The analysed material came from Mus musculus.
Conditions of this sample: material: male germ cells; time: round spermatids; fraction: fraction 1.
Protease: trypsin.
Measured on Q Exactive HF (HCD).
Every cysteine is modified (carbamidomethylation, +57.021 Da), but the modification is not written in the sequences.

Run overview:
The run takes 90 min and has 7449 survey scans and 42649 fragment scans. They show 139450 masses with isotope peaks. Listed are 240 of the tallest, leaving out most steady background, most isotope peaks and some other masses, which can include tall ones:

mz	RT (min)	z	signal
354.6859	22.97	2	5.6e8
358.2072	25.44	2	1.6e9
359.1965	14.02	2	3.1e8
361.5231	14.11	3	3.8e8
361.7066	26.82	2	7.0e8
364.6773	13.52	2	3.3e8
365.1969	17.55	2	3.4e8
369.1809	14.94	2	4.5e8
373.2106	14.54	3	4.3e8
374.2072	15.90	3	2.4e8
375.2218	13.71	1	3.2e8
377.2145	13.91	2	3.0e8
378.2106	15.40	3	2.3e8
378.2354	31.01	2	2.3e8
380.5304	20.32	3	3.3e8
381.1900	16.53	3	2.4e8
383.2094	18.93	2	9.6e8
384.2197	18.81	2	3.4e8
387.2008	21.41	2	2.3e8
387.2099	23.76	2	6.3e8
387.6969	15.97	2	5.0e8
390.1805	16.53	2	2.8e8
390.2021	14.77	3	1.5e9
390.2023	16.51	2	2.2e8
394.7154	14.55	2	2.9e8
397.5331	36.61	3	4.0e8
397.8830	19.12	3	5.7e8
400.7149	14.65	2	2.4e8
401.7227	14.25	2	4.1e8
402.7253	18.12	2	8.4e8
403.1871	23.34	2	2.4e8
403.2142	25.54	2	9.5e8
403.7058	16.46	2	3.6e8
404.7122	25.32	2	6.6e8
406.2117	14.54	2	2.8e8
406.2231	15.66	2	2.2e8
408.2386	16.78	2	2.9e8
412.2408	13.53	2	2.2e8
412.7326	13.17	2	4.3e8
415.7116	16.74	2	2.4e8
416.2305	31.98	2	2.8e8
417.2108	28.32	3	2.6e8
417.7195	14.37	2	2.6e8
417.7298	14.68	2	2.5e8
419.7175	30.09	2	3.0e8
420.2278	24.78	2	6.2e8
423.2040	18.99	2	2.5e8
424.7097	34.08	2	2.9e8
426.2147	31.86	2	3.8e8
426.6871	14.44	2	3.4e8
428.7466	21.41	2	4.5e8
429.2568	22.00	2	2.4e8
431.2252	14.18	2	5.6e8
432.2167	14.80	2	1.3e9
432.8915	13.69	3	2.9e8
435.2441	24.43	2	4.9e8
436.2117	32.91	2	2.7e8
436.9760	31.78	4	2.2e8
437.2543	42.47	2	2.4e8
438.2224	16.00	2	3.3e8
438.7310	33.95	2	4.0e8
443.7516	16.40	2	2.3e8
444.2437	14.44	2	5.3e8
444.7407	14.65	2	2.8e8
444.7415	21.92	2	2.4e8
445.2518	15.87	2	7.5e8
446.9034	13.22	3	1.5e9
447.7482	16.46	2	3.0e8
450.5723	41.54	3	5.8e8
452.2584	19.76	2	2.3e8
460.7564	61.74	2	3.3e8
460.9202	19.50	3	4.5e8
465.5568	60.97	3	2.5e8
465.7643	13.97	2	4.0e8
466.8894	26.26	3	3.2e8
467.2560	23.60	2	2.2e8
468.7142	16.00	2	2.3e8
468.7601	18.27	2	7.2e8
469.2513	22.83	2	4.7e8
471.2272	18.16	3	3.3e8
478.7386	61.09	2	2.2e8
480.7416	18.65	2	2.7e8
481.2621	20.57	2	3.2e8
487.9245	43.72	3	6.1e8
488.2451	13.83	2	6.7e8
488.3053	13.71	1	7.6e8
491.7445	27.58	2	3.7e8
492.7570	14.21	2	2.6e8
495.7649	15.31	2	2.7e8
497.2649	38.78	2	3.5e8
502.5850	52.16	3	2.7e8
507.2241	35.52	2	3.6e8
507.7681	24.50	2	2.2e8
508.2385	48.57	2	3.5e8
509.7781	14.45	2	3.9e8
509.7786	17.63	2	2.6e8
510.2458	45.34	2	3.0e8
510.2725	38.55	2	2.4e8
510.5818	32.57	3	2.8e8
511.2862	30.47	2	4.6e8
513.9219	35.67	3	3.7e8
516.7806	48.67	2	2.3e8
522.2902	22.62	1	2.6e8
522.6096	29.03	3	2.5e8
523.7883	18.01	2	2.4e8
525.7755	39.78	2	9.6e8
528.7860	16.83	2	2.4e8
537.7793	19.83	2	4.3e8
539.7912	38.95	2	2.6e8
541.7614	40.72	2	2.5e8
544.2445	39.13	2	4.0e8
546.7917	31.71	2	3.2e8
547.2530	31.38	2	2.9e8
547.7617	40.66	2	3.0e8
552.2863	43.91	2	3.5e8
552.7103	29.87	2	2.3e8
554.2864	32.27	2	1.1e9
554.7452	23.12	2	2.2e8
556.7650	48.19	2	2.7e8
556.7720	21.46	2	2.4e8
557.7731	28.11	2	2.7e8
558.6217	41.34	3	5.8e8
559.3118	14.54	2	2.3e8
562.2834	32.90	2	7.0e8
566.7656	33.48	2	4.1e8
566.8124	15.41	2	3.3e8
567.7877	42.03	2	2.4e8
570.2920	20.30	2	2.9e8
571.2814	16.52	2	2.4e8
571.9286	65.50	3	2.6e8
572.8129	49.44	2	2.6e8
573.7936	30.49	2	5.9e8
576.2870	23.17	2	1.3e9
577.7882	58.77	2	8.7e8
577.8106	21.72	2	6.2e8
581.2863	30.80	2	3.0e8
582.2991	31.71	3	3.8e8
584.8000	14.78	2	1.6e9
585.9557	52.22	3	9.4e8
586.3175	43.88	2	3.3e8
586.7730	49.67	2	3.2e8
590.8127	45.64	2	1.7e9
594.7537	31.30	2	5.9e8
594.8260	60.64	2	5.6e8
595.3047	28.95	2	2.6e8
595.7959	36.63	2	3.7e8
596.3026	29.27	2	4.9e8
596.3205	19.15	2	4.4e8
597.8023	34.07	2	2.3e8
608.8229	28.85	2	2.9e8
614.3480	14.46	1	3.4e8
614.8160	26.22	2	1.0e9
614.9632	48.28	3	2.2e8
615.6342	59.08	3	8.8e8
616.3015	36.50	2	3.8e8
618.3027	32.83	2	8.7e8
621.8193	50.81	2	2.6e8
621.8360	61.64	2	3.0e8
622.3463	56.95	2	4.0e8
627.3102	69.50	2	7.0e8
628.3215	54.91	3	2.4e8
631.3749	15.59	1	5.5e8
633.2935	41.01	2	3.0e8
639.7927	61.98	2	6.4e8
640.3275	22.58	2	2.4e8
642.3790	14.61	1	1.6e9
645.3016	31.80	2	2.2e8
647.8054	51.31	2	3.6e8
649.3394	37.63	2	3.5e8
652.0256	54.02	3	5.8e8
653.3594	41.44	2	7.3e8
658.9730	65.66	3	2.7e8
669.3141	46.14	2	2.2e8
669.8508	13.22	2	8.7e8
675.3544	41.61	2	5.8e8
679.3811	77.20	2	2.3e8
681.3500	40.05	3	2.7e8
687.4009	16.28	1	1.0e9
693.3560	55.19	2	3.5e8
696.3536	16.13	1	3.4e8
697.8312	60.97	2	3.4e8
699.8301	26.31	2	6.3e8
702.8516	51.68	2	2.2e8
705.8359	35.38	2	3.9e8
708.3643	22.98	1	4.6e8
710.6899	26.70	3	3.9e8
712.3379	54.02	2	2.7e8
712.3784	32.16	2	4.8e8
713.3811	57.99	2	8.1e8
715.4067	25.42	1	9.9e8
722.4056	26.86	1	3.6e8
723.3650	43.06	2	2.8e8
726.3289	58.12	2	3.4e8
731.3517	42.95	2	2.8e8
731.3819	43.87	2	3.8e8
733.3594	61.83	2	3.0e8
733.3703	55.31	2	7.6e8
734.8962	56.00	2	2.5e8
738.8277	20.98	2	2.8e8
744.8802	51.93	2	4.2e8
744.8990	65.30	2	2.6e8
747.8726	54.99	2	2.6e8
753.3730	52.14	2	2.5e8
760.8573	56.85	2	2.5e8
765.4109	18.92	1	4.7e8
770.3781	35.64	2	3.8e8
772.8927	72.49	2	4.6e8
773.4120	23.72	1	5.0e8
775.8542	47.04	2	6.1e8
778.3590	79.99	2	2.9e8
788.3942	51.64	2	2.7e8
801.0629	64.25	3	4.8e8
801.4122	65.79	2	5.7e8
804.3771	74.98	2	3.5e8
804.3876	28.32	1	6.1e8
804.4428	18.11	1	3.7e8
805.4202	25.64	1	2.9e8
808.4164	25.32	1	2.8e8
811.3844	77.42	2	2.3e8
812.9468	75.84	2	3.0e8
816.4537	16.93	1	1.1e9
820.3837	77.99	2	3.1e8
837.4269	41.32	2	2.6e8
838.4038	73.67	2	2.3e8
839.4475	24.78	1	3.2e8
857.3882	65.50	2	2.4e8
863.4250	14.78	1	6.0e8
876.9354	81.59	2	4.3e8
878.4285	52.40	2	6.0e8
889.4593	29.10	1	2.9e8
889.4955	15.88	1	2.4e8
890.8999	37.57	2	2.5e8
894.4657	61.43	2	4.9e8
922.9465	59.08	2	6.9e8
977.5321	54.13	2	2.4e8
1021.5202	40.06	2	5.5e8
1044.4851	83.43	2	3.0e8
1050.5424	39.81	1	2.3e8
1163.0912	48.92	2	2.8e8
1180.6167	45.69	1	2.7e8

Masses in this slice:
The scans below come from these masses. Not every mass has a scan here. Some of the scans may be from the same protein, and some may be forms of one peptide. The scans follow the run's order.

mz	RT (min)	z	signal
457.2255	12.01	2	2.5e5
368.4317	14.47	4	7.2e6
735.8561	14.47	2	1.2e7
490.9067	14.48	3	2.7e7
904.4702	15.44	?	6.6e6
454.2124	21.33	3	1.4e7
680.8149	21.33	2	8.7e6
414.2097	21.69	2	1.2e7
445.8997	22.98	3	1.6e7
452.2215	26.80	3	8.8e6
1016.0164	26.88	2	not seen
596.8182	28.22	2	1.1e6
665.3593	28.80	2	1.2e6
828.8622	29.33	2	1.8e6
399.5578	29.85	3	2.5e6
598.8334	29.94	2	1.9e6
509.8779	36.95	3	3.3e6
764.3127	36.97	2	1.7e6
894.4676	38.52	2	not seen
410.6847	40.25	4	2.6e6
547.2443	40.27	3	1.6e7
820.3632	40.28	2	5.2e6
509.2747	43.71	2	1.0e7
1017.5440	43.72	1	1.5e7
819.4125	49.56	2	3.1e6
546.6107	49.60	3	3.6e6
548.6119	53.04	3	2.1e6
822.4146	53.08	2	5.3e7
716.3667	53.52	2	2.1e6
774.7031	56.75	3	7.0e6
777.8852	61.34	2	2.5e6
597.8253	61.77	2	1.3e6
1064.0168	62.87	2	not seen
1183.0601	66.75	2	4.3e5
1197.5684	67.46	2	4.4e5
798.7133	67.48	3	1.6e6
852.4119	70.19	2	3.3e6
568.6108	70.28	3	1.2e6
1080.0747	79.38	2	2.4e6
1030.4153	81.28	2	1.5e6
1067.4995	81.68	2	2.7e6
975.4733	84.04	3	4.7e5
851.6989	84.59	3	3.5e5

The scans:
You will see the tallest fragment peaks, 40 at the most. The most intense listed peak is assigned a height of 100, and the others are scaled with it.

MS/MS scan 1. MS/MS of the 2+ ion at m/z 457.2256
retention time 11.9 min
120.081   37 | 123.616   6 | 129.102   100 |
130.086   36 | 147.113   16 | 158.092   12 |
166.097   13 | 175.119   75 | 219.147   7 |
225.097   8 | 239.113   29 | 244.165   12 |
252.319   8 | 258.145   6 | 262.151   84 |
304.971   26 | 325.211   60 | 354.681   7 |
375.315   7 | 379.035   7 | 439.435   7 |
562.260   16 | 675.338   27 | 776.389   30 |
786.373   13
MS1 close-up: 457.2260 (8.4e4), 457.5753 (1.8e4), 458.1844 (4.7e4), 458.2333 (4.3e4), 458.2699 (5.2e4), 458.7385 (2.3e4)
Peak annotations: 175.119 (y1 +R); 262.151 (y2 +S); 562.260 (y5 +GQD); 675.338 (y6 +L); 776.389 (y7 +T); 239.113 (b2 +HT); 158.092 (y1-NH3)
Sequence: HTLGQDSR (99%)
Protein: Coiled-coil domain-containing protein 38 (Ccdc38, Q8CDN8)

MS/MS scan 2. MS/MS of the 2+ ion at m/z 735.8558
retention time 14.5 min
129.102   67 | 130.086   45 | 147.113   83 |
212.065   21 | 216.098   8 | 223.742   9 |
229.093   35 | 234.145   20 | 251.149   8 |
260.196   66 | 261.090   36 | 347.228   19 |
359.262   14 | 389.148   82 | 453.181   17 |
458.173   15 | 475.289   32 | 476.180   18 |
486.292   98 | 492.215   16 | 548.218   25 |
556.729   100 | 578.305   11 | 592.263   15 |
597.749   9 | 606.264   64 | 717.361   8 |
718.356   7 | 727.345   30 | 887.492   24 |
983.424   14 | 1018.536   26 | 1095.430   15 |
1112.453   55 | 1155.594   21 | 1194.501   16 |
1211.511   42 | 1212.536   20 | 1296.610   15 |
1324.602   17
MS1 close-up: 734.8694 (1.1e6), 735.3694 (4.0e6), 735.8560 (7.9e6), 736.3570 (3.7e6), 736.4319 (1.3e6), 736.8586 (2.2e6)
Peak annotations: 147.113 (y1 +K); 260.196 (y2 +I); 359.262 (y3 +V); 887.492 (y7); 1018.536 (y8 +M); 1155.594 (y9 +H); 578.305 (y9(2+)); 229.093 (b2 +NN); 453.181 (b4 +SH); 492.215 (b8(2+)); 1112.453 (b9 +E); 556.729 (b9(2+)); 1211.511 (b10 +V); 606.264 (b10(2+)); 1324.602 (b11 +I); 129.102 (y1-H2O); 130.086 (y1-NH3); 212.065 (b2-NH3); 1095.430 (b9-NH3); 548.218 (b9-NH3(2+)); 1194.501 (b10-NH3); 597.749 (b10-NH3(2+)); 1296.610 (a11); 727.345 (p-NH3(2+))
Sequence: NNSHMNREEVIK (99%)
Protein: THUMP domain-containing protein 1 (Thumpd1, Q99J36)

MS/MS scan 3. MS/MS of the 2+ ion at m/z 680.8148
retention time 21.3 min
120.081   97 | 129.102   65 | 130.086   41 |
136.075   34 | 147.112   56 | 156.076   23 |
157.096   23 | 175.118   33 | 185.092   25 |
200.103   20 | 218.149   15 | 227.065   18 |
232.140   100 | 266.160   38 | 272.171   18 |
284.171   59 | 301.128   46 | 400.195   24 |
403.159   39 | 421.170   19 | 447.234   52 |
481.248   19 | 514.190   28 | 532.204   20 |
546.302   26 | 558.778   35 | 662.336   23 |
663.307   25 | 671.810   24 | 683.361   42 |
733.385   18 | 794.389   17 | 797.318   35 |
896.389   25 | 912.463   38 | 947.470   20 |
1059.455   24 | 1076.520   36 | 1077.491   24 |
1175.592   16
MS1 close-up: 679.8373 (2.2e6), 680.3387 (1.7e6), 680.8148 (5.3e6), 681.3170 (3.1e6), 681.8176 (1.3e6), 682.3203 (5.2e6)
Peak annotations: 147.112 (y1 +K); 284.171 (y2 +H); 447.234 (y3 +Y); 546.302 (y4 +V); 683.361 (y5 +H); 912.463 (y7 +TQ); 558.778 (y9(2+) +GF); 129.102 (y1-H2O); 130.086 (y1-NH3); 266.160 (y2-H2O); 794.389 (y6-NH3); 227.065 (b2-H2O); 532.204 (b5-H2O); 797.318 (b7-H2O); 896.389 (b8-H2O); 1059.455 (b9-H2O); 671.810 (p-H2O(2+)); 301.128 (int. YH); 400.195 (int. HVY); 421.170 (int. N[Deamidated]GFT); 120.081 (immonium F); 136.075 (immonium Y)
Sequence: EN[Deamidated]GFTQHVYHK (98%)
Protein: La-related protein 1 (Larp1, Q6ZQ58)

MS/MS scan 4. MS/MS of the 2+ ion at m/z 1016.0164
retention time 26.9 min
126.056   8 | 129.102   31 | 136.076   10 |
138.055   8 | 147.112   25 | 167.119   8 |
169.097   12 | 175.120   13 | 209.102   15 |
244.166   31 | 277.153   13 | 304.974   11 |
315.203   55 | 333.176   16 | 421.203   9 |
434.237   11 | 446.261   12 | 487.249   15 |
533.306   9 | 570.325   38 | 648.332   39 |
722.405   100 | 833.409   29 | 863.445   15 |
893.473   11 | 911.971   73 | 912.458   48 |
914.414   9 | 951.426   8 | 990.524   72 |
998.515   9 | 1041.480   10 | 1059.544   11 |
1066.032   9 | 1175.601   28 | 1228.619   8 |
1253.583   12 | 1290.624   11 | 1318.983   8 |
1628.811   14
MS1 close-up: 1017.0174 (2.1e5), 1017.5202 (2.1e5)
Peak annotations: 147.112 (y1 +K); 315.203 (y3 +PA); 570.325 (y6 +PSA); 893.473 (y9 +PPE); 990.524 (y10 +P); 1175.601 (y12 +GQ); 1290.624 (y13 +N[Deamidated]); 1628.811 (y17); 863.445 (y18(2+) +P); 911.971 (y19(2+) +P); 209.102 (b2 +HA); 129.102 (y1-H2O); 487.249 (y10-NH3(2+)); 169.097 (int. AP); 434.237 (int. PPPAA); 533.306 (int. PPPAAV)
Sequence: HAPPPAAVN[Deamidated]GQPPPEPSAPAK (98%)
Protein: La-related protein 1 (Larp1, Q6ZQ58)

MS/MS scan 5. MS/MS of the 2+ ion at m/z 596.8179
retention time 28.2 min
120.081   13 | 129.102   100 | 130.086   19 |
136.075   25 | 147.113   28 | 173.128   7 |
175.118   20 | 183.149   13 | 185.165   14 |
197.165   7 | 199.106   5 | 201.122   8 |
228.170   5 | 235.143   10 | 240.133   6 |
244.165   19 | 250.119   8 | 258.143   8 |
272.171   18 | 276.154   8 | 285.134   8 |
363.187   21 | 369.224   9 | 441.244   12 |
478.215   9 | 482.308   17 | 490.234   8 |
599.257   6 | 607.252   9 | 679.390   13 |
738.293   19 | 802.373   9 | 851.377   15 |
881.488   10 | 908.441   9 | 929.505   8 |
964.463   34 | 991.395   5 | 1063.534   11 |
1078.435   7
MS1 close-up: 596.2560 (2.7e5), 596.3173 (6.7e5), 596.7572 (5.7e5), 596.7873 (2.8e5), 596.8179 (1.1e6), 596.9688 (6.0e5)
Peak annotations: none
Sequence: no peptide assigned

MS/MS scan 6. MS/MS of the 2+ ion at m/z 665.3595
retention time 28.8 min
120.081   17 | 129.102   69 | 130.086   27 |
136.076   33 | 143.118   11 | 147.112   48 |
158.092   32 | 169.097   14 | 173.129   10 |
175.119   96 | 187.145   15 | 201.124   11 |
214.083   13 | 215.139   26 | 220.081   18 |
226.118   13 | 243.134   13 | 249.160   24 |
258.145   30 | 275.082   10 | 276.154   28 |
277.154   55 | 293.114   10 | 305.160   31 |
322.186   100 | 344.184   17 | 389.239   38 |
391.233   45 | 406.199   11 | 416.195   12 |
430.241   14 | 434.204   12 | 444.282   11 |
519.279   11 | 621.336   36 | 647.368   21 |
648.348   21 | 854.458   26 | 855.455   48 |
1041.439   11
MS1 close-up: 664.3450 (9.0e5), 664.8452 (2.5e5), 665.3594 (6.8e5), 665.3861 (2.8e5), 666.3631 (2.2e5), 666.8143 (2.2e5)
Peak annotations: none
Sequence: unknown

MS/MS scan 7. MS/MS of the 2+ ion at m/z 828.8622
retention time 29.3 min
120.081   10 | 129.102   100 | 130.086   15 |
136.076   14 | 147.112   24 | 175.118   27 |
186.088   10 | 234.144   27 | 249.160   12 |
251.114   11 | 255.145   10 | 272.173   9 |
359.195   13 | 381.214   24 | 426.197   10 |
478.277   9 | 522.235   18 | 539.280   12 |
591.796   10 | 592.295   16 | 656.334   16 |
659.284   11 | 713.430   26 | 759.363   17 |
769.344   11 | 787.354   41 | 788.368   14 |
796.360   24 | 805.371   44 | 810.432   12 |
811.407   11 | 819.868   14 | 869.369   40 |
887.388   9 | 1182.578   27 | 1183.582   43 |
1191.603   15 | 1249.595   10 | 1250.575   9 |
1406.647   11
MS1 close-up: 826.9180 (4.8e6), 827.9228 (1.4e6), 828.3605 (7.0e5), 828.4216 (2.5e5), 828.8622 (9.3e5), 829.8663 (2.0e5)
Peak annotations: 147.112 (y1 +K); 234.144 (y2 +S); 381.214 (y3 +F); 869.369 (y7); 522.235 (b4); 787.354 (b6 +QH); 129.102 (y1-H2O); 130.086 (y1-NH3); 805.371 (y7-CH4SO); 769.344 (b6-H2O); 759.363 (a6); 796.360 (p-CH4SO(2+)); 120.081 (immonium F)
Sequence: KFMDQHPEM[Oxidation]DFSK selected as M+1 (90%)
Protein: Nuclear migration protein nudC (Nudc, O35685)

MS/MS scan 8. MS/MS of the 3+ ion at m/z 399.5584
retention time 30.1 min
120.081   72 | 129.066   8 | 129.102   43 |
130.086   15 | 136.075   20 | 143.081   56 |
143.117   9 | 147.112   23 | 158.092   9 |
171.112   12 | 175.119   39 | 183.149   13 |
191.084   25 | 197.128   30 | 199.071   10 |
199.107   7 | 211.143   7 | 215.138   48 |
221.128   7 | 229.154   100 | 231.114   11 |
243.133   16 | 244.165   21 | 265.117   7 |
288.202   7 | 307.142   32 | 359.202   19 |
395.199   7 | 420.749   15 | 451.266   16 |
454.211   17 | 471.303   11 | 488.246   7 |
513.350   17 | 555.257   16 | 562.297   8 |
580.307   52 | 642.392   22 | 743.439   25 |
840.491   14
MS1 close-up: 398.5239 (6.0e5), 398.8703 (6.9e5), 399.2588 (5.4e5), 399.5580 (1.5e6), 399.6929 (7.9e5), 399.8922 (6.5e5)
Peak annotations: 147.112 (y1 +K); 244.165 (y2 +P); 513.350 (y4 +LR); 642.392 (y5 +E); 743.439 (y6 +T); 840.491 (y7 +P); 420.749 (y7(2+)); 243.133 (b2 +LE); 129.102 (y1-H2O); 130.086 (y1-NH3); 215.138 (a2)
Sequence: LENPTELRPK (99%)
Protein: Serine/threonine-protein kinase ULK4 (Ulk4, Q3V129)

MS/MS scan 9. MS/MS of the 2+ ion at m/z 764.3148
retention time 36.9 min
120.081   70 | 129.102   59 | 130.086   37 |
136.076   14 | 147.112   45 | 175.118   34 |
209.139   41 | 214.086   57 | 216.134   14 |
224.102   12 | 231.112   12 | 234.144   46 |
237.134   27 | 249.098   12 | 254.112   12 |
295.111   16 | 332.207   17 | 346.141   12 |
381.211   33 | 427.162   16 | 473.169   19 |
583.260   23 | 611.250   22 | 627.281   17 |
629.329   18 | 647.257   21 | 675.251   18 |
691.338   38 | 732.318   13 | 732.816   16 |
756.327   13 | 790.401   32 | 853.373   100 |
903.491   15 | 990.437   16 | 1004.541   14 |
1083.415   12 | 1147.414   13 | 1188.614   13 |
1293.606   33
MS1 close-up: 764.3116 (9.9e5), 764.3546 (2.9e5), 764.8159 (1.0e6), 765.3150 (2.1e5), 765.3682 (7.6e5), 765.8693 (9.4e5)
Peak annotations: 147.112 (y1 +K); 234.144 (y2 +S); 381.211 (y3 +F); 627.281 (y5 +MD); 756.327 (y6 +E); 853.373 (y7 +P); 990.437 (y8 +H); 295.111 (b2 +FM[Oxidation]); 675.251 (b5 +DQH); 1147.414 (b9); 129.102 (y1-H2O); 130.086 (y1-NH3); 216.134 (y2-H2O); 231.112 (b2-CH4SO); 346.141 (b3-CH4SO); 1083.415 (b9-CH4SO); 647.257 (a5); 732.318 (p-CH4SO(2+)); 473.169 (int. PEMD); 120.081 (immonium F); 732.816 (p-CH4SO(2+)+i)
Sequence: FM[Oxidation]DQHPEMDFSK (99%)
Protein: Nuclear migration protein nudC (Nudc, O35685)

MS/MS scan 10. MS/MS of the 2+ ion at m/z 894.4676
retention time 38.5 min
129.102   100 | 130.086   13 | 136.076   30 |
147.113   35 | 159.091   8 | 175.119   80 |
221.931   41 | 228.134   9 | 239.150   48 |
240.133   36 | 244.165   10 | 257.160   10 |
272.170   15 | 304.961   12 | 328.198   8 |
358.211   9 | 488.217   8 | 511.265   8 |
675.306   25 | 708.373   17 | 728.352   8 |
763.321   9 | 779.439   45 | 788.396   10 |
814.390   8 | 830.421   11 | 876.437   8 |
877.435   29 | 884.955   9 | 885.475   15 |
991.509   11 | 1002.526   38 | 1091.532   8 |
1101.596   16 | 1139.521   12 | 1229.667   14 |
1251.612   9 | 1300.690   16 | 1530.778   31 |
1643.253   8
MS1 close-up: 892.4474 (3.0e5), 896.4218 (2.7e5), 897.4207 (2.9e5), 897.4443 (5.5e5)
Peak annotations: 175.119 (y1 +R); 675.306 (y6); 788.396 (y7 +L); 1002.526 (y9 +TL); 1101.596 (y10 +V); 1229.667 (y11 +Q); 1300.690 (y12 +A); 1530.778 (y14 +TE); 257.160 (b2 +QK); 358.211 (b3 +T); 239.150 (b2-H2O); 240.133 (b2-NH3); 884.955 (p-H2O(2+)); 228.134 (int. QV)
Sequence: QKTEAQVTLLAEQGDR selected as M+1 (99%)
Protein: Kinesin-like protein KIFC1 (Kifc1, Q9QWT9)

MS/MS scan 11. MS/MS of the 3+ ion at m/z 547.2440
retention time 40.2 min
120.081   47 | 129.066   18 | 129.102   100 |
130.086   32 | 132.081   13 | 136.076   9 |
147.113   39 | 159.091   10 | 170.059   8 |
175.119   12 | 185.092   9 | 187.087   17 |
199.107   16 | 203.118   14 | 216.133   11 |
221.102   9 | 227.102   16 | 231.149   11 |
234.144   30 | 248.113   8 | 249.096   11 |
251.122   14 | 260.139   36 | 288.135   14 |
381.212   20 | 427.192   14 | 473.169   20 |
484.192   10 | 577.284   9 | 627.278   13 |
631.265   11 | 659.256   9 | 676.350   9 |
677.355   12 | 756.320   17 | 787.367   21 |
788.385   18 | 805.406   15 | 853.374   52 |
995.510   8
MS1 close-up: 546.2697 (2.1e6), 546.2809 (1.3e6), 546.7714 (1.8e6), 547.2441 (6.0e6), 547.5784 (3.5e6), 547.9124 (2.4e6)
Compared with scan 9, the neutral mass is about 112.10 Da heavier. Recurring here: that scan's y1, y2, y3, y5, y6 and y7.
Peak annotations: 147.113 (y1 +K); 234.144 (y2 +S); 381.212 (y3 +F); 627.278 (y5 +MD); 756.320 (y6 +E); 853.374 (y7 +P); 427.192 (y7(2+)); 129.102 (y1-H2O); 130.086 (y1-NH3); 216.133 (y2-H2O); 473.169 (int. PEMD); 120.081 (immonium F)
Sequence: KFMDQHPEMDFSK (99%)
Protein: Nuclear migration protein nudC (Nudc, O35685)

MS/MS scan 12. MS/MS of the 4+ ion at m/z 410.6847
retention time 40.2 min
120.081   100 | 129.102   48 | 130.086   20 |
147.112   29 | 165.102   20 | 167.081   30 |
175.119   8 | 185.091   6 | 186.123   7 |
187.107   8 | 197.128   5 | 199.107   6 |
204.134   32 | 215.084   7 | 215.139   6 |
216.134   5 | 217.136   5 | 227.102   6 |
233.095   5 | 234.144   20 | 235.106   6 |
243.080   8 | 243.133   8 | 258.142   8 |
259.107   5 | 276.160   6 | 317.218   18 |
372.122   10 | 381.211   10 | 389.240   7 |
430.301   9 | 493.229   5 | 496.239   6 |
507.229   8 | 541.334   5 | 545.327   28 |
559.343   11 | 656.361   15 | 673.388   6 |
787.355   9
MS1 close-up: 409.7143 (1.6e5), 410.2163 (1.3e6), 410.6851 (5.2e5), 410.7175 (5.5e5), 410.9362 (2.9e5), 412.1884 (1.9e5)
Same neutral mass as scan 11, at another charge and at about the same time. The peaks in common include scan 11's y1, y2 and y3.
Peak annotations: 147.112 (y1 +K); 234.144 (y2 +S); 381.211 (y3 +F); 496.239 (y4 +D); 787.355 (b6); 507.229 (b8(2+) +PE); 129.102 (y1-H2O); 130.086 (y1-NH3); 216.134 (y2-H2O); 120.081 (immonium F)
Sequence: KFMDQHPEMDFSK (99%)
Protein: Nuclear migration protein nudC (Nudc, O35685)

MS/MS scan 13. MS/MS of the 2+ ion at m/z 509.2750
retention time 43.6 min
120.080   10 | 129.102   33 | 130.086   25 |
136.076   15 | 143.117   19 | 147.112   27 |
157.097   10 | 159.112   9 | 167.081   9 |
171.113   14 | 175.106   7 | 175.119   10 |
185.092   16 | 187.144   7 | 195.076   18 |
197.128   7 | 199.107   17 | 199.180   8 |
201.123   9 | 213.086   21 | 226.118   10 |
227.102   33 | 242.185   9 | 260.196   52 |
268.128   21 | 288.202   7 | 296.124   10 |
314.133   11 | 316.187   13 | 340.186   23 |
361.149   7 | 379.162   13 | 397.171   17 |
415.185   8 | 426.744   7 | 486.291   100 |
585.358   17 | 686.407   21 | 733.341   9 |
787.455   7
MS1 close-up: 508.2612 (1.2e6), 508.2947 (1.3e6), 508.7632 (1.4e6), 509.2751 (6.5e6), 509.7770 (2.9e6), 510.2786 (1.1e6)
Peak annotations: 147.112 (y1 +K); 260.196 (y2 +L); 486.291 (y4 +PE); 585.358 (y5 +V); 686.407 (y6 +T); 787.455 (y7 +T); 129.102 (y1-H2O); 130.086 (y1-NH3); 242.185 (y2-H2O); 213.086 (b2-H2O); 314.133 (b3-H2O); 415.185 (b4-H2O); 197.128 (int. VP); 199.107 (int. PE-CO); 201.123 (int. TV); 227.102 (int. PE); 340.186 (int. PEL)
Sequence: [Acetyl]-STTTVPELK (99%)
Protein: Tudor-interacting repair regulator protein (Nudt16l1, Q8VHN8)

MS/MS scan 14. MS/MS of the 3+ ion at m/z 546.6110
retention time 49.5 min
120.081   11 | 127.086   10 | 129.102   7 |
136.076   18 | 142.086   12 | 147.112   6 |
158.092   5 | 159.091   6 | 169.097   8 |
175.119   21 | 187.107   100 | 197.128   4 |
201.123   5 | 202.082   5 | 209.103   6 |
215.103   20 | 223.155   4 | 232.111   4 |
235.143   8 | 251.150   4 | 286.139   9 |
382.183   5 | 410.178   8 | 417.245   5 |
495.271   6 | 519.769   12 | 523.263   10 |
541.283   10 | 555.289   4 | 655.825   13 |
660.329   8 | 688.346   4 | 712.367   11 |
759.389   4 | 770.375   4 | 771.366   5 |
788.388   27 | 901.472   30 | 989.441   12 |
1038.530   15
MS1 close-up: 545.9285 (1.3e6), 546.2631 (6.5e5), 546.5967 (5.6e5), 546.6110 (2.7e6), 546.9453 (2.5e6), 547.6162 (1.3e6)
Peak annotations: 175.119 (y1 +R); 417.245 (y3 +LE); 660.329 (y5 +NE); 788.388 (y6 +Q); 901.472 (y7 +I); 1038.530 (y8 +H); 519.769 (y8(2+)); 555.289 (y9(2+) +A); 655.825 (y11(2+) +SN); 712.367 (y12(2+) +L); 215.103 (b2 +DV); 158.092 (y1-NH3); 770.375 (y6-H2O); 771.366 (y6-NH3); 187.107 (a2); 201.123 (int. LS); 202.082 (int. SN); 209.103 (int. AH); 223.155 (int. HI-CO); 251.150 (int. HI); 410.178 (int. SNAH)
Sequence: DVLSNAHIQNELER (99%)
Protein: DNA-directed RNA polymerase II subunit RPB1 (Polr2a, P08775)

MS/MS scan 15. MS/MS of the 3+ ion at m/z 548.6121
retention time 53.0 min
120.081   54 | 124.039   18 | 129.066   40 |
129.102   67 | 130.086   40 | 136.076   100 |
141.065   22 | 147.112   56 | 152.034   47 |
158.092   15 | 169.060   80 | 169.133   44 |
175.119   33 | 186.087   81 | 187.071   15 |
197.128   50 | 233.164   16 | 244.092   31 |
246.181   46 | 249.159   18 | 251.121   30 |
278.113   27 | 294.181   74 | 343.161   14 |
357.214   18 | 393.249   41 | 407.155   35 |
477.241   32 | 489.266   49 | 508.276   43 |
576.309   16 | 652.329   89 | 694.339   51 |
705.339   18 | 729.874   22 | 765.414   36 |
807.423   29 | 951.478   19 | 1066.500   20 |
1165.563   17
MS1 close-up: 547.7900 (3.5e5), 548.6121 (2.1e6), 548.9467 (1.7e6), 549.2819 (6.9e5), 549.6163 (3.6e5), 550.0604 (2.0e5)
Peak annotations: 147.112 (y1 +K); 246.181 (y2 +V); 489.266 (y4 +NE); 652.329 (y5 +Y); 765.414 (y6 +L); 951.478 (y8 +GE); 1066.500 (y9 +D); 1165.563 (y10 +V); 729.874 (y13(2+) +PPV); 186.087 (b2 +GQ); 129.102 (y1-H2O); 130.086 (y1-NH3); 357.214 (y3-H2O); 169.060 (b2-NH3); 158.092 (a2); 169.133 (int. PV-CO); 187.071 (int. GE); 197.128 (int. PV); 244.092 (int. NE); 278.113 (int. YN); 294.181 (int. PPV); 343.161 (int. NEV); 393.249 (int. PPVV); 407.155 (int. YNE); 508.276 (int. PPVVD); 136.076 (immonium Y)
Sequence: GQPPVVDGELYNEVK (99%)
Protein: Nuclear migration protein nudC (Nudc, O35685)

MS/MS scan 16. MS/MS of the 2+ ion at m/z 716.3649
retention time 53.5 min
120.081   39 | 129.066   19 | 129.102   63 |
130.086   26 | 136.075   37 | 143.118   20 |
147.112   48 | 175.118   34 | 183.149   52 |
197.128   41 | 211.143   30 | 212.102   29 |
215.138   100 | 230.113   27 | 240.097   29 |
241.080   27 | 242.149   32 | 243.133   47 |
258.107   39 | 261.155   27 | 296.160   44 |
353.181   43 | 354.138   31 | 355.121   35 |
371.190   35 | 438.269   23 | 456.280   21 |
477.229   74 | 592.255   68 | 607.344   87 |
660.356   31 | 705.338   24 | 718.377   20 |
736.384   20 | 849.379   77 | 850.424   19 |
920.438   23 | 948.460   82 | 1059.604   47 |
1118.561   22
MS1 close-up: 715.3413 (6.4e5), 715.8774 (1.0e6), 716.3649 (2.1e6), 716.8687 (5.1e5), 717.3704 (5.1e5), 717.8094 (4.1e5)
Peak annotations: 147.112 (y1 +K); 261.155 (y2 +N); 477.229 (y4 +SE); 592.255 (y5 +N[Deamidated]); 705.338 (y6 +L); 948.460 (y9 +VGS); 1118.561 (y11 +GI); 243.133 (b2 +EL); 371.190 (b4 +AG); 129.102 (y1-H2O); 130.086 (y1-NH3); 296.160 (b3-H2O); 353.181 (b4-H2O); 215.138 (a2); 129.066 (int. AG); 242.149 (int. LAG)
Sequence: ELAGIVGSLN[Deamidated]SENK (99%)
Protein: THUMP domain-containing protein 1 (Thumpd1, Q99J36)

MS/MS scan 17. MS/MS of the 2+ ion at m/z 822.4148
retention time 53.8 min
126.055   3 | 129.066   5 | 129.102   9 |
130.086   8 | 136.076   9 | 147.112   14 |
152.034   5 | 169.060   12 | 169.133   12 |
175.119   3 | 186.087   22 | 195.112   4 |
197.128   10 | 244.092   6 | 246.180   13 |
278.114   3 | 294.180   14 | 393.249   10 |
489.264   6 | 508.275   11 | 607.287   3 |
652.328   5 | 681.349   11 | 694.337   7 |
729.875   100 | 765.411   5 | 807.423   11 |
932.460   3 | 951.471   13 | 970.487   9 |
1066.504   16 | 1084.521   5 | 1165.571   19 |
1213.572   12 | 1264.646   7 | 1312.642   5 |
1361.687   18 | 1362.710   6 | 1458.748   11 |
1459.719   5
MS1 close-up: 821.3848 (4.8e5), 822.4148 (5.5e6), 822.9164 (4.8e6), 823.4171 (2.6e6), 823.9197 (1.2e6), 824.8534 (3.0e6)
Same neutral mass as scan 15, at another charge. The peaks in common include that scan's y2, y4, y5, y6, y8, y9, y10 and y13(2+).
Peak annotations: 147.112 (y1 +K); 246.180 (y2 +V); 489.264 (y4 +NE); 652.328 (y5 +Y); 765.411 (y6 +L); 951.471 (y8 +GE); 1066.504 (y9 +D); 1165.571 (y10 +V); 1264.646 (y11 +V); 1361.687 (y12 +P); 681.349 (y12(2+)); 1458.748 (y13 +P); 729.875 (y13(2+)); 186.087 (b2 +GQ); 129.102 (y1-H2O); 130.086 (y1-NH3); 169.060 (b2-NH3); 169.133 (int. PV-CO); 195.112 (int. PP); 197.128 (int. PV); 244.092 (int. NE); 278.114 (int. YN); 294.180 (int. PPV); 393.249 (int. PPVV); 508.275 (int. PPVVD); 136.076 (immonium Y)
Sequence: GQPPVVDGELYNEVK (99%)
Protein: Nuclear migration protein nudC (Nudc, O35685)

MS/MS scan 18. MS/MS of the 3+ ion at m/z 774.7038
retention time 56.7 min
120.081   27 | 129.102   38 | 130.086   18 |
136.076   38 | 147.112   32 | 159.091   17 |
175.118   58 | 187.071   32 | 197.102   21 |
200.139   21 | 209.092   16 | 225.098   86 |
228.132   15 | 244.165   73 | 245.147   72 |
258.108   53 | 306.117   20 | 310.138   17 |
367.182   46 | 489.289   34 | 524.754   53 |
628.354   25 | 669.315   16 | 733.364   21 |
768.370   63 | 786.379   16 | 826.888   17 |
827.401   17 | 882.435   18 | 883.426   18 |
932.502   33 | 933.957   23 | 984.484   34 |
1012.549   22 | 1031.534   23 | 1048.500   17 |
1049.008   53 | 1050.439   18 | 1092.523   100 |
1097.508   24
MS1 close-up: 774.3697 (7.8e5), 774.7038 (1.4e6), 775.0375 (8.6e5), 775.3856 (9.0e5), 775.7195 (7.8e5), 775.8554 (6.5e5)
Peak annotations: 175.118 (y1 +R); 489.289 (y4 +TGR); 245.147 (y4(2+)); 733.364 (y6 +ED); 367.182 (y6(2+)); 1048.500 (y9 +LSD); 524.754 (y9(2+)); 826.888 (y14(2+)); 933.957 (y16(2+) +TL); 984.484 (y17(2+) +T); 1049.008 (y18(2+) +E); 1092.523 (y19(2+) +S); 225.098 (b2 +HS); 669.315 (b6); 882.435 (b8 +VN); 197.102 (a2); 768.370 (p-H2O(3+)); 200.139 (int. NI-CO); 228.132 (int. NI); 136.076 (immonium Y)
Sequence: HSETTLVNIYDLSDEDTGRR selected as M+1 (99%)
Protein: Probable ubiquitin carboxyl-terminal hydrolase MINDY-4 (Mindy4, Q3UQI9)

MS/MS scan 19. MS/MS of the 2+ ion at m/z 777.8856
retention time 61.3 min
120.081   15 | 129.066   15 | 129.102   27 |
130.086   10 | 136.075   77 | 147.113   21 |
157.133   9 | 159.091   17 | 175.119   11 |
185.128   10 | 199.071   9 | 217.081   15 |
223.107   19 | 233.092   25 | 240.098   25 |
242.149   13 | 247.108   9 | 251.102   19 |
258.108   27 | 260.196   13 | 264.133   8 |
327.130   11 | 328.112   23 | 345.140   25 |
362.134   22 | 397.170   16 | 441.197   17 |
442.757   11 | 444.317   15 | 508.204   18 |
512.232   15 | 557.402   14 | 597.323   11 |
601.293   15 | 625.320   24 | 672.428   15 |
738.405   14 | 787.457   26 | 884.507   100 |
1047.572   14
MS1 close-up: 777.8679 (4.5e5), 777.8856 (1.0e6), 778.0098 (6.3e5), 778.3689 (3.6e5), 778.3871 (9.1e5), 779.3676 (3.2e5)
Peak annotations: 147.113 (y1 +K); 260.196 (y2 +L); 444.317 (y4 +AL); 557.402 (y5 +I); 672.428 (y6 +D); 787.457 (y7 +N[Deamidated]); 884.507 (y8 +P); 442.757 (y8(2+)); 1047.572 (y9 +Y); 251.102 (b2 +YS); 508.204 (b4 +EQ); 129.102 (y1-H2O); 130.086 (y1-NH3); 233.092 (b2-H2O); 362.134 (b3-H2O); 223.107 (a2); 157.133 (int. IA-CO); 185.128 (int. IA); 199.071 (int. SE-H2O); 217.081 (int. SE); 240.098 (int. EQ-H2O); 258.108 (int. EQ); 327.130 (int. SEQ-H2O); 328.112 (int. PN[Deamidated]D); 345.140 (int. SEQ); 441.197 (int. PN[Deamidated]DI); 512.232 (int. PN[Deamidated]DIA); 625.320 (int. PN[Deamidated]DIAL); 136.075 (immonium Y)
Sequence: YSEQYPN[Deamidated]DIALLK (99%)
Protein: Testisin (Prss21, Q9JHJ7)

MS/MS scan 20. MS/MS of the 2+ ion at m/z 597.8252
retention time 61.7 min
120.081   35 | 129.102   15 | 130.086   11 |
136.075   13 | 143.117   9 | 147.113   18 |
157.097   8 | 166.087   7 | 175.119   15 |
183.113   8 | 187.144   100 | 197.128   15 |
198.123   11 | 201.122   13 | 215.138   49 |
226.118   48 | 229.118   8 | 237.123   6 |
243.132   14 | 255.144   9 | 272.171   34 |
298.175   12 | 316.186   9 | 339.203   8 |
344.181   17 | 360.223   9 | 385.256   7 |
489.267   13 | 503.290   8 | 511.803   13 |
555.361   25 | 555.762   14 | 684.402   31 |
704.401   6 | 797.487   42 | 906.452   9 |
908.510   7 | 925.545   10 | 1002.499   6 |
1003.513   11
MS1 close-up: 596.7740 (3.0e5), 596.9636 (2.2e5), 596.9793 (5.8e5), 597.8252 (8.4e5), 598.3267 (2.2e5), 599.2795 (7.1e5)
Peak annotations: 175.119 (y1 +R); 272.171 (y2 +P); 385.256 (y3 +I); 555.361 (y5 +GL); 684.402 (y6 +E); 797.487 (y7 +L); 925.545 (y8 +Q); 511.803 (y9(2+) +P); 255.144 (y2-NH3); 503.290 (y9-NH3(2+)); 906.452 (b9-NH3); 1003.513 (b10-NH3); 339.203 (int. PQL)
Sequence: GDPQLEGLIPR (99%)
Protein: Kinesin-like protein KIFC1 (Kifc1, Q9QWT9)

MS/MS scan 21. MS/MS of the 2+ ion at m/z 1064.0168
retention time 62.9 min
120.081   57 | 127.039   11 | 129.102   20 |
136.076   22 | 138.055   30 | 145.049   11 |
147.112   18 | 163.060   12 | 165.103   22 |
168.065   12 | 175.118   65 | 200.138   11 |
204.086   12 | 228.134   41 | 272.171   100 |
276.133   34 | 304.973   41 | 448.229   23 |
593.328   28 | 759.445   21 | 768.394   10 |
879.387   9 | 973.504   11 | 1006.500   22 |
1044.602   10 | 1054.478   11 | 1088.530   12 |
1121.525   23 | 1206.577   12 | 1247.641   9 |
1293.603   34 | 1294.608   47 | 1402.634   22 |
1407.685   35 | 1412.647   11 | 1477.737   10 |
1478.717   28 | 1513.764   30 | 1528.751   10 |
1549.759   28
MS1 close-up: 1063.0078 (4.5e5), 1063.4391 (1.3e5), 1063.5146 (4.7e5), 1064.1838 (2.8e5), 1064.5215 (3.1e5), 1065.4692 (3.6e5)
Peak annotations: 175.118 (y1 +R); 448.229 (y3 +CL); 1206.577 (y10); 1293.603 (y11 +S); 1477.737 (y13 +AL); 276.133 (b2 +FQ); 1006.500 (b10); 120.081 (immonium F); 1294.608 (y11+i)
Sequence: FQATEAALSSSQEEVVCLR selected as M+2 (65%); or anything else (35%)
Protein: Kinesin-like protein KIFC1 (Kifc1, Q9QWT9), if the peptide is right

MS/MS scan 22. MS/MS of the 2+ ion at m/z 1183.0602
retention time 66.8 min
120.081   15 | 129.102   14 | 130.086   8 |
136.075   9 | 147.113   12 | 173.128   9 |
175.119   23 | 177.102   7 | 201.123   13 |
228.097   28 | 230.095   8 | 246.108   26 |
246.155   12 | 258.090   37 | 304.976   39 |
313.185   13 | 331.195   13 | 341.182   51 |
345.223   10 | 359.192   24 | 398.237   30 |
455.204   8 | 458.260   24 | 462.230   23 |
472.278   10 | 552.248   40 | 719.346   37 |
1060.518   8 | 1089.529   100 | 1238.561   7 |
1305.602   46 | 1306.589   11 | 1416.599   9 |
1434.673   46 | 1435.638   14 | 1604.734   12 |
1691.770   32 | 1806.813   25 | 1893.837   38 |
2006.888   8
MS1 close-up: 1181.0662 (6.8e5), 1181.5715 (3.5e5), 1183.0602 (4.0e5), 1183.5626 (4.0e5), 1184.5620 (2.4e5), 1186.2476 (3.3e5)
Peak annotations: 175.119 (y1 +R); 246.155 (y2 +A); 462.230 (y4 +SE); 719.346 (y6 +AW); 1089.529 (y10); 1305.602 (y12 +SE); 1604.734 (y15 +GIE); 1691.770 (y16 +S); 1806.813 (y17 +D); 1893.837 (y18 +S); 246.108 (b3 +SAS); 359.192 (b4 +I); 472.278 (b5 +I); 1060.518 (b11); 228.097 (b3-H2O); 341.182 (b4-H2O); 331.195 (a4); 173.128 (int. SI-CO); 201.123 (int. SI)
Sequence: SASIISDSGIESEPSSVAWSEAR (99%)
Protein: Protein FAM135B (Fam135b, Q9DAI6)

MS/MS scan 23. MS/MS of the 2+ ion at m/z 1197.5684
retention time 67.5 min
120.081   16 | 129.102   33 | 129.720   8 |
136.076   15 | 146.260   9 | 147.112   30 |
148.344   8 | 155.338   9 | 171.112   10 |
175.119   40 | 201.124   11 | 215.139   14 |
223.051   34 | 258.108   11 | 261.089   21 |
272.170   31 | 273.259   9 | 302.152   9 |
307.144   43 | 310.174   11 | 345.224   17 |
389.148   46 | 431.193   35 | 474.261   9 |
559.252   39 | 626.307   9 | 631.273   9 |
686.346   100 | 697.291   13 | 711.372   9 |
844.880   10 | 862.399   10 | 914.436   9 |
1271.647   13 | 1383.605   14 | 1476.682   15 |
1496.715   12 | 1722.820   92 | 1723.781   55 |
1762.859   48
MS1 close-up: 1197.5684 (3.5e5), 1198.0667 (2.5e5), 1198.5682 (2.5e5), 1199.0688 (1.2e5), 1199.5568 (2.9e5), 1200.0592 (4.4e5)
Peak annotations: 147.112 (y1 +K); 307.144 (y2 +C); 697.291 (y5 +QFD); 1383.605 (y11); 1496.715 (y12 +I); 1722.820 (y14 +PE); 171.112 (b2 +AV); 302.152 (b3 +M); 431.193 (b4 +E); 559.252 (b5 +Q); 129.102 (y1-H2O); 389.148 (int. MEQ); 120.081 (immonium F)
Sequence: AVMEQIPEINKESLDQFDCK (99%)
Protein: Exportin-5 (Xpo5, Q924C1)

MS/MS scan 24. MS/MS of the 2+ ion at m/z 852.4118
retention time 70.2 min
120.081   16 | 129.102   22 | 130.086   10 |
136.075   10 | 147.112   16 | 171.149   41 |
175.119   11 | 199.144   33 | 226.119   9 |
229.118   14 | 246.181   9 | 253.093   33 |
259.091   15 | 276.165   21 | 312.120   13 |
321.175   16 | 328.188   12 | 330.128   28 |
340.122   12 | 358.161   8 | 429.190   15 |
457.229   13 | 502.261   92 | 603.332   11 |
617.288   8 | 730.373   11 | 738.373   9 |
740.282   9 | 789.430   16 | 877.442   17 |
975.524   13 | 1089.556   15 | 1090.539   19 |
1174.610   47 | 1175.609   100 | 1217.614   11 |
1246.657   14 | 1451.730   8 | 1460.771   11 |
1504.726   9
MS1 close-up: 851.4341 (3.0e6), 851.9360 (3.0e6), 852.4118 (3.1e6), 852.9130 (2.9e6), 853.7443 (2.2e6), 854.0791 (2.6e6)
Peak annotations: 147.112 (y1 +K); 321.175 (y3 +SS); 738.373 (y7); 1451.730 (y14); 253.093 (b2 +HD); 340.122 (b3 +S); 740.282 (b7); 129.102 (y1-H2O); 130.086 (y1-NH3); 120.081 (immonium F)
Sequence: HDSLDGDILGNFVSSK (90%)
Protein: Probable ubiquitin carboxyl-terminal hydrolase MINDY-4 (Mindy4, Q3UQI9)
Likely interfering peptide: VVEEAPSIFLDPETR, charge 2, m/z 851.43; its peaks: 175.119 (y1); 199.144 (b2); 276.165 (y2); 328.188 (b3); 457.229 (b4); 502.261 (y4); 617.288 (y5); 730.373 (y6); 877.442 (y7); 1174.610 (y10)

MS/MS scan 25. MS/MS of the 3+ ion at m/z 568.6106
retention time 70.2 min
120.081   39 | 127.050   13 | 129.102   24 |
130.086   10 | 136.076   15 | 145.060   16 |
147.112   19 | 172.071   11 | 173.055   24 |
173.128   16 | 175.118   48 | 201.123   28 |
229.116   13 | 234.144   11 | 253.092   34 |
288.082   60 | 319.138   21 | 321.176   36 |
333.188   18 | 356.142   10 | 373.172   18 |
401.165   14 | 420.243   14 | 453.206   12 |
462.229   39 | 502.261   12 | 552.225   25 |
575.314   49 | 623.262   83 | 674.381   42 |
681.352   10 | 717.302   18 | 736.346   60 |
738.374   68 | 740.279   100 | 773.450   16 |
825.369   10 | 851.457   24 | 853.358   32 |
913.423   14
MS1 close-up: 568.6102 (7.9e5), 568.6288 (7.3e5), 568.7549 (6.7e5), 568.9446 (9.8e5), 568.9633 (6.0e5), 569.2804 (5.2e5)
The same neutral mass as scan 24, at another charge and at about the same time. Recurring here: scan 24's b2, b7, y1, y3 and y7.
Peak annotations: 147.112 (y1 +K); 234.144 (y2 +S); 321.176 (y3 +S); 420.243 (y4 +V); 681.352 (y6 +NF); 738.374 (y7 +G); 851.457 (y8 +L); 253.092 (b2 +HD); 127.050 (b2(2+)); 453.206 (b4 +SL); 740.279 (b7 +DGD); 853.358 (b8 +I); 129.102 (y1-H2O); 130.086 (y1-NH3); 825.369 (a8); 288.082 (int. DGD); 319.138 (int. GNF); 373.172 (int. SLDG); 401.165 (int. LDGD); 120.081 (immonium F)
Sequence: HDSLDGDILGNFVSSK (99%)
Protein: Probable ubiquitin carboxyl-terminal hydrolase MINDY-4 (Mindy4, Q3UQI9)
Likely interfering peptide: DKGSVDDLTVVLESAR, charge 3, m/z 568.63; its peaks: 175.118 (y1); 333.188 (y3); 462.229 (y4); 575.314 (y5); 674.381 (y6); 717.302 (b7); 773.450 (y7)

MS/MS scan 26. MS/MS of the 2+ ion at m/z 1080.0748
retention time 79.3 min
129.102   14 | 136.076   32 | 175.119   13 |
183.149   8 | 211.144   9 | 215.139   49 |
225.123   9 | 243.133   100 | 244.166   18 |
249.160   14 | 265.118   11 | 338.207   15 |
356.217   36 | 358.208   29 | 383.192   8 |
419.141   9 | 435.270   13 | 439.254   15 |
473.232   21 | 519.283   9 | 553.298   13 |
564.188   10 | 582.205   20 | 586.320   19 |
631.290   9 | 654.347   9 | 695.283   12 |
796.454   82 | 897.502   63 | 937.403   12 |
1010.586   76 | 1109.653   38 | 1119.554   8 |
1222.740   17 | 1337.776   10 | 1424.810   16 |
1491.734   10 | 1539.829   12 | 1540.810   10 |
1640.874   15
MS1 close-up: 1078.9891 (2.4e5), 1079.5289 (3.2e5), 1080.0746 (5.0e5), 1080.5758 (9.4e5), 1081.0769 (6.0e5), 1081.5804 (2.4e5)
Peak annotations: 244.166 (y2 +PK); 358.208 (y3 +N); 473.232 (y4 +D); 586.320 (y5 +I); 796.454 (y7 +PI); 897.502 (y8 +T); 1010.586 (y9 +I); 1109.653 (y10 +V); 1222.740 (y11 +L); 1337.776 (y12 +D); 1424.810 (y13 +S); 1539.829 (y14 +D); 1640.874 (y15 +T); 243.133 (b2 +EL); 356.217 (b3 +I); 519.283 (b4 +Y); 129.102 (y1-H2O); 225.123 (b2-H2O); 338.207 (b3-H2O); 215.139 (a2); 183.149 (int. PI-CO); 211.144 (int. PI); 265.118 (int. YT); 419.141 (int. TDSD); 439.254 (int. PIID); 553.298 (int. PIIDN); 136.076 (immonium Y)
Sequence: ELIYTDSDLVITPIIDNPK (99%)
Protein: Serine/threonine-protein kinase ULK4 (Ulk4, Q3V129)

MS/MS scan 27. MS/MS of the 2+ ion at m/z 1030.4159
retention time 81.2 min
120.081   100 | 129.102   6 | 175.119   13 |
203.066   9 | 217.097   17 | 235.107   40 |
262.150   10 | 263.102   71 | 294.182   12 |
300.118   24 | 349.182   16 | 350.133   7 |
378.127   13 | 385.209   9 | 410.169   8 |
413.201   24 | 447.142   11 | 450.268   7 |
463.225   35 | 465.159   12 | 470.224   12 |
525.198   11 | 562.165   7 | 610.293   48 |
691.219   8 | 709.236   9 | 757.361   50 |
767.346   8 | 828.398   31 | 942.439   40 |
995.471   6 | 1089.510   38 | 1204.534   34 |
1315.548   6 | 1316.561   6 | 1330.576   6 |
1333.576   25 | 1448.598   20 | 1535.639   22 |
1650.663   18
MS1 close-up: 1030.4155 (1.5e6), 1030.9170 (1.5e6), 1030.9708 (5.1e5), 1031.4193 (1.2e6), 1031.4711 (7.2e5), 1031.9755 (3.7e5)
Peak annotations: 175.119 (y1 +R); 262.150 (y2 +S); 349.182 (y3 +S); 463.225 (y4 +N); 610.293 (y5 +F); 757.361 (y6 +F); 828.398 (y7 +A); 942.439 (y8 +N); 1089.510 (y9 +F); 1204.534 (y10 +D); 1333.576 (y11 +E); 1448.598 (y12 +D); 1535.639 (y13 +S); 1650.663 (y14 +D); 263.102 (b2 +FD); 410.169 (b3 +F); 525.198 (b4 +D); 1316.561 (y11-NH3); 235.107 (a2); 203.066 (int. DS); 350.133 (int. FDS); 378.127 (int. DFD); 465.159 (int. DFDS); 120.081 (immonium F)
Sequence: FDFDSDEDFNAFFNSSR (99%)
Protein: Exportin-5 (Xpo5, Q924C1)

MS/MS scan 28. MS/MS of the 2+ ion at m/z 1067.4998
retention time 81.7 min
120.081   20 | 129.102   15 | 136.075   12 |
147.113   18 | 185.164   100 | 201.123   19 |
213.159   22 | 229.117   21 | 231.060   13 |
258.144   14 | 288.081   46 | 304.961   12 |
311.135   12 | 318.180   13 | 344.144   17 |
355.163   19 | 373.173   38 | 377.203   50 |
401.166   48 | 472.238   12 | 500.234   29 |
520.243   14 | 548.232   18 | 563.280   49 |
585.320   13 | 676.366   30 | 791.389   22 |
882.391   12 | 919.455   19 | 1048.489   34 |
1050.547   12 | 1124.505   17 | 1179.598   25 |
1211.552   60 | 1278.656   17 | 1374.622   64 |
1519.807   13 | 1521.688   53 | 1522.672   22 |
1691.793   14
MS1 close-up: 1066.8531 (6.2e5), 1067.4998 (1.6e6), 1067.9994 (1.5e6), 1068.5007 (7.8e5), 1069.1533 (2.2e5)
Peak annotations: 147.113 (y1 +K); 377.203 (y3 +TE); 563.280 (y4 +W); 676.366 (y5 +L); 791.389 (y6 +D); 919.455 (y7 +Q); 1048.489 (y8 +E); 1211.552 (y9 +Y); 1374.622 (y10 +Y); 1521.688 (y11 +F); 1691.793 (y13 +GL); 213.159 (b2 +VI); 500.234 (b5 +N[Deamidated]DG); 129.102 (y1-H2O); 258.144 (y2-H2O); 185.164 (a2); 472.238 (a5); 201.123 (int. IN[Deamidated]-CO); 229.117 (int. IN[Deamidated]); 231.060 (int. N[Deamidated]D); 288.081 (int. N[Deamidated]DG); 318.180 (int. GLF); 344.144 (int. IN[Deamidated]D); 401.166 (int. IN[Deamidated]DG); 120.081 (immonium F); 136.075 (immonium Y)
Sequence: VIN[Deamidated]DGLFYYEQDLWTEK (95%)
Protein: La-related protein 1 (Larp1, Q6ZQ58)

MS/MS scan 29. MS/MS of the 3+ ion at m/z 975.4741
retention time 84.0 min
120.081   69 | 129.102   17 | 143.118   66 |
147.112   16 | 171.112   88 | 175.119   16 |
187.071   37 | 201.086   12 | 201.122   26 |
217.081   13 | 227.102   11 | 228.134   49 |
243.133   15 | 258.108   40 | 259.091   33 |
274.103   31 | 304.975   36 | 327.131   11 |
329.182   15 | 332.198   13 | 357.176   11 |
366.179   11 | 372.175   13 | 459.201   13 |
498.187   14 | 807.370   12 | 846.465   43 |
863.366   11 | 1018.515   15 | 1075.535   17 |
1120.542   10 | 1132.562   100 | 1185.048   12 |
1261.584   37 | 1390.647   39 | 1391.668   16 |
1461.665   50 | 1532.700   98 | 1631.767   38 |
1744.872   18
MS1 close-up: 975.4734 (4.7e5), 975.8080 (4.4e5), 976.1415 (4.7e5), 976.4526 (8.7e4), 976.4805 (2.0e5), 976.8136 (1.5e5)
Peak annotations: 147.112 (y1 +K); 846.465 (y8); 1018.515 (y10 +GD); 1075.535 (y11 +G); 1132.562 (y12 +G); 1261.584 (y13 +E); 1390.647 (y14 +E); 1461.665 (y15 +A); 1532.700 (y16 +A); 1631.767 (y17 +V); 1744.872 (y18 +L); 171.112 (b2 +VA); 228.134 (b3 +G); 357.176 (b4 +E); 129.102 (y1-H2O); 143.118 (a2); 329.182 (a4); 187.071 (int. GE); 201.086 (int. AE); 201.122 (int. SL); 217.081 (int. ES); 243.133 (int. LE); 258.108 (int. AGE); 259.091 (int. EE); 274.103 (int. GES); 332.198 (int. FAL); 366.179 (int. FFA); 372.175 (int. LEE); 120.081 (immonium F)
Sequence: VAGESLEEFFALVAAEEGGGDSGENALKK (99%)
Protein: Serine/threonine-protein kinase ULK4 (Ulk4, Q3V129)

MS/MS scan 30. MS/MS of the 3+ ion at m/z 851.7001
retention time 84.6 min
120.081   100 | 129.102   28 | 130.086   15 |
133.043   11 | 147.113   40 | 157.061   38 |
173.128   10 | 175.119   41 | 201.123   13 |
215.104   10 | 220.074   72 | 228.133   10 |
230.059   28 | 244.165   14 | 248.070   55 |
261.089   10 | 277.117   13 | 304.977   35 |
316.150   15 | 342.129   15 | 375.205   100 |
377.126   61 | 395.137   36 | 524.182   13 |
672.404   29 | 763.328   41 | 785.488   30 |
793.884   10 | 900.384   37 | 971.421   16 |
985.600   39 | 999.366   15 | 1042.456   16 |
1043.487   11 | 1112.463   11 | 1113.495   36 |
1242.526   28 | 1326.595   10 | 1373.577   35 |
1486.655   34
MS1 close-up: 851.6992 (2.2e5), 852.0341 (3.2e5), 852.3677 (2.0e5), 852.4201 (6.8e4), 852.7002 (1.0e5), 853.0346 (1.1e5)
Peak annotations: 147.113 (y1 +K); 375.205 (y3 +PM); 763.328 (y7); 900.384 (y8 +H); 971.421 (y9 +A); 1042.456 (y10 +A); 1113.495 (y11 +A); 1242.526 (y12 +E); 1373.577 (y13 +M); 1486.655 (y14 +L); 248.070 (b2 +CS); 395.137 (b3 +F); 524.182 (b4 +E); 129.102 (y1-H2O); 130.086 (y1-NH3); 230.059 (b2-H2O); 377.126 (b3-H2O); 133.043 (a1); 220.074 (a2); 173.128 (int. TV-CO); 201.123 (int. TV); 261.089 (int. ME); 277.117 (int. FE); 316.150 (int. TVD); 120.081 (immonium F)
Sequence: CSFEETVDVLMEAAAHGESDPMK (99%)
Protein: DNA-directed RNA polymerase II subunit RPB1 (Polr2a, P08775)

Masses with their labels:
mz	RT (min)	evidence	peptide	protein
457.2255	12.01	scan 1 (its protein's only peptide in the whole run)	HTLGQDSR	Ccdc38 (rests on one peptide)
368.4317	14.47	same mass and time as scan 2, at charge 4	NNSHMNREEVIK	Thumpd1
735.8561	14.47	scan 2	NNSHMNREEVIK	Thumpd1
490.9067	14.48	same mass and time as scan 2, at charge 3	NNSHMNREEVIK	Thumpd1
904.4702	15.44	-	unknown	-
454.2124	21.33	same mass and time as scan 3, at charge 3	EN[Deamidated]GFTQHVYHK	Larp1
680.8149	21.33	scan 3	EN[Deamidated]GFTQHVYHK	Larp1
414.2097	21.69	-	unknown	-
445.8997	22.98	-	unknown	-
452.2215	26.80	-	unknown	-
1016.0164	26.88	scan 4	HAPPPAAVN[Deamidated]GQPPPEPSAPAK	Larp1
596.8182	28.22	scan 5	unknown	-
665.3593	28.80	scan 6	unknown	-
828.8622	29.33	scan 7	KFMDQHPEM[Oxidation]DFSK selected as M+1	Nudc
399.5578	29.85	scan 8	LENPTELRPK	Ulk4
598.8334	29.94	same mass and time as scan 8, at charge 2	LENPTELRPK	Ulk4
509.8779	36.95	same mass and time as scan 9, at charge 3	FM[Oxidation]DQHPEMDFSK	Nudc
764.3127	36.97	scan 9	FM[Oxidation]DQHPEMDFSK	Nudc
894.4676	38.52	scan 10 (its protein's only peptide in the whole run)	QKTEAQVTLLAEQGDR selected as M+1	Kifc1 (rests on one peptide)
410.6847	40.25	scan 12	KFMDQHPEMDFSK	Nudc
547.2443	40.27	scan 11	KFMDQHPEMDFSK	Nudc
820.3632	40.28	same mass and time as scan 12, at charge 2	KFMDQHPEMDFSK	Nudc
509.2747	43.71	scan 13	[Acetyl]-STTTVPELK	Nudt16l1
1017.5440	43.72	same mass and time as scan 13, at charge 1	[Acetyl]-STTTVPELK	Nudt16l1
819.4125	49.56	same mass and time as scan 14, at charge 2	DVLSNAHIQNELER	Polr2a
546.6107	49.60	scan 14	DVLSNAHIQNELER	Polr2a
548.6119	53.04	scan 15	GQPPVVDGELYNEVK	Nudc
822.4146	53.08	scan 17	GQPPVVDGELYNEVK	Nudc
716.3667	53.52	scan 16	ELAGIVGSLN[Deamidated]SENK	Thumpd1
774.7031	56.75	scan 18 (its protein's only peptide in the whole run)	HSETTLVNIYDLSDEDTGRR selected as M+1	Mindy4 (rests on one peptide)
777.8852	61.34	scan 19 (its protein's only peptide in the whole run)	YSEQYPN[Deamidated]DIALLK	Prss21 (rests on one peptide)
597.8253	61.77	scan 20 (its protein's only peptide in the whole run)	GDPQLEGLIPR	Kifc1 (rests on one peptide)
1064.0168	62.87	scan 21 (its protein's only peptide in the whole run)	FQATEAALSSSQEEVVCLR selected as M+2 (uncertain)	Kifc1, if the peptide is right (rests on one peptide)
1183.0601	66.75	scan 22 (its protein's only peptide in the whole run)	SASIISDSGIESEPSSVAWSEAR	Fam135b (rests on one peptide)
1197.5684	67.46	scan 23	AVMEQIPEINKESLDQFDCK	Xpo5
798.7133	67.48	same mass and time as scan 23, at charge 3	AVMEQIPEINKESLDQFDCK	Xpo5
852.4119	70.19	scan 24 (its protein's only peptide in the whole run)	HDSLDGDILGNFVSSK	Mindy4 (rests on one peptide)
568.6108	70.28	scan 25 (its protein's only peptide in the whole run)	HDSLDGDILGNFVSSK	Mindy4 (rests on one peptide)
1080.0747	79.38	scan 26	ELIYTDSDLVITPIIDNPK	Ulk4
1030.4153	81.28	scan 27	FDFDSDEDFNAFFNSSR	Xpo5
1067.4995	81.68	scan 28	VIN[Deamidated]DGLFYYEQDLWTEK	Larp1
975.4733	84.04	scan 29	VAGESLEEFFALVAAEEGGGDSGENALKK	Ulk4
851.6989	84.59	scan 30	CSFEETVDVLMEAAAHGESDPMK	Polr2a

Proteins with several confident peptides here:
- Scans 2 and 16: 2 peptides of THUMP domain-containing protein 1 (Thumpd1, Q99J36). These scans cover residues 204-229 of its 350 residues.
- Scans 3, 4 and 28: 3 peptides of La-related protein 1 (Larp1, Q6ZQ58). These scans cover residues 105-125, 655-671 and 859-869 of its 1072 residues.
- Scans 7, 9, 11, 12, 15 and 17: 3 peptides of Nuclear migration protein nudC (Nudc, O35685). These scans cover residues 214-228 and 316-328 of its 332 residues.
- Scans 8, 26 and 29: 3 peptides of Serine/threonine-protein kinase ULK4 (Ulk4, Q3V129). These scans cover residues 145-173, 338-347 and 411-429 of its 1303 residues.
- Scans 10 and 20: 2 peptides of Kinesin-like protein KIFC1 (Kifc1, Q9QWT9). These scans cover residues 275-290 and 427-437 of its 674 residues. Scan 21 may belong here too.
- Scans 14 and 30: 2 peptides of DNA-directed RNA polymerase II subunit RPB1 (Polr2a, P08775). These scans cover residues 941-954 and 1430-1452 of its 1970 residues.
- Scans 18, 24 and 25: 2 peptides of Probable ubiquitin carboxyl-terminal hydrolase MINDY-4 (Mindy4, Q3UQI9). These scans cover residues 111-130 and 141-156 of its 744 residues.
- Scans 23 and 27: 2 peptides of Exportin-5 (Xpo5, Q924C1). These scans cover residues 424-440 and 1113-1132 of its 1204 residues.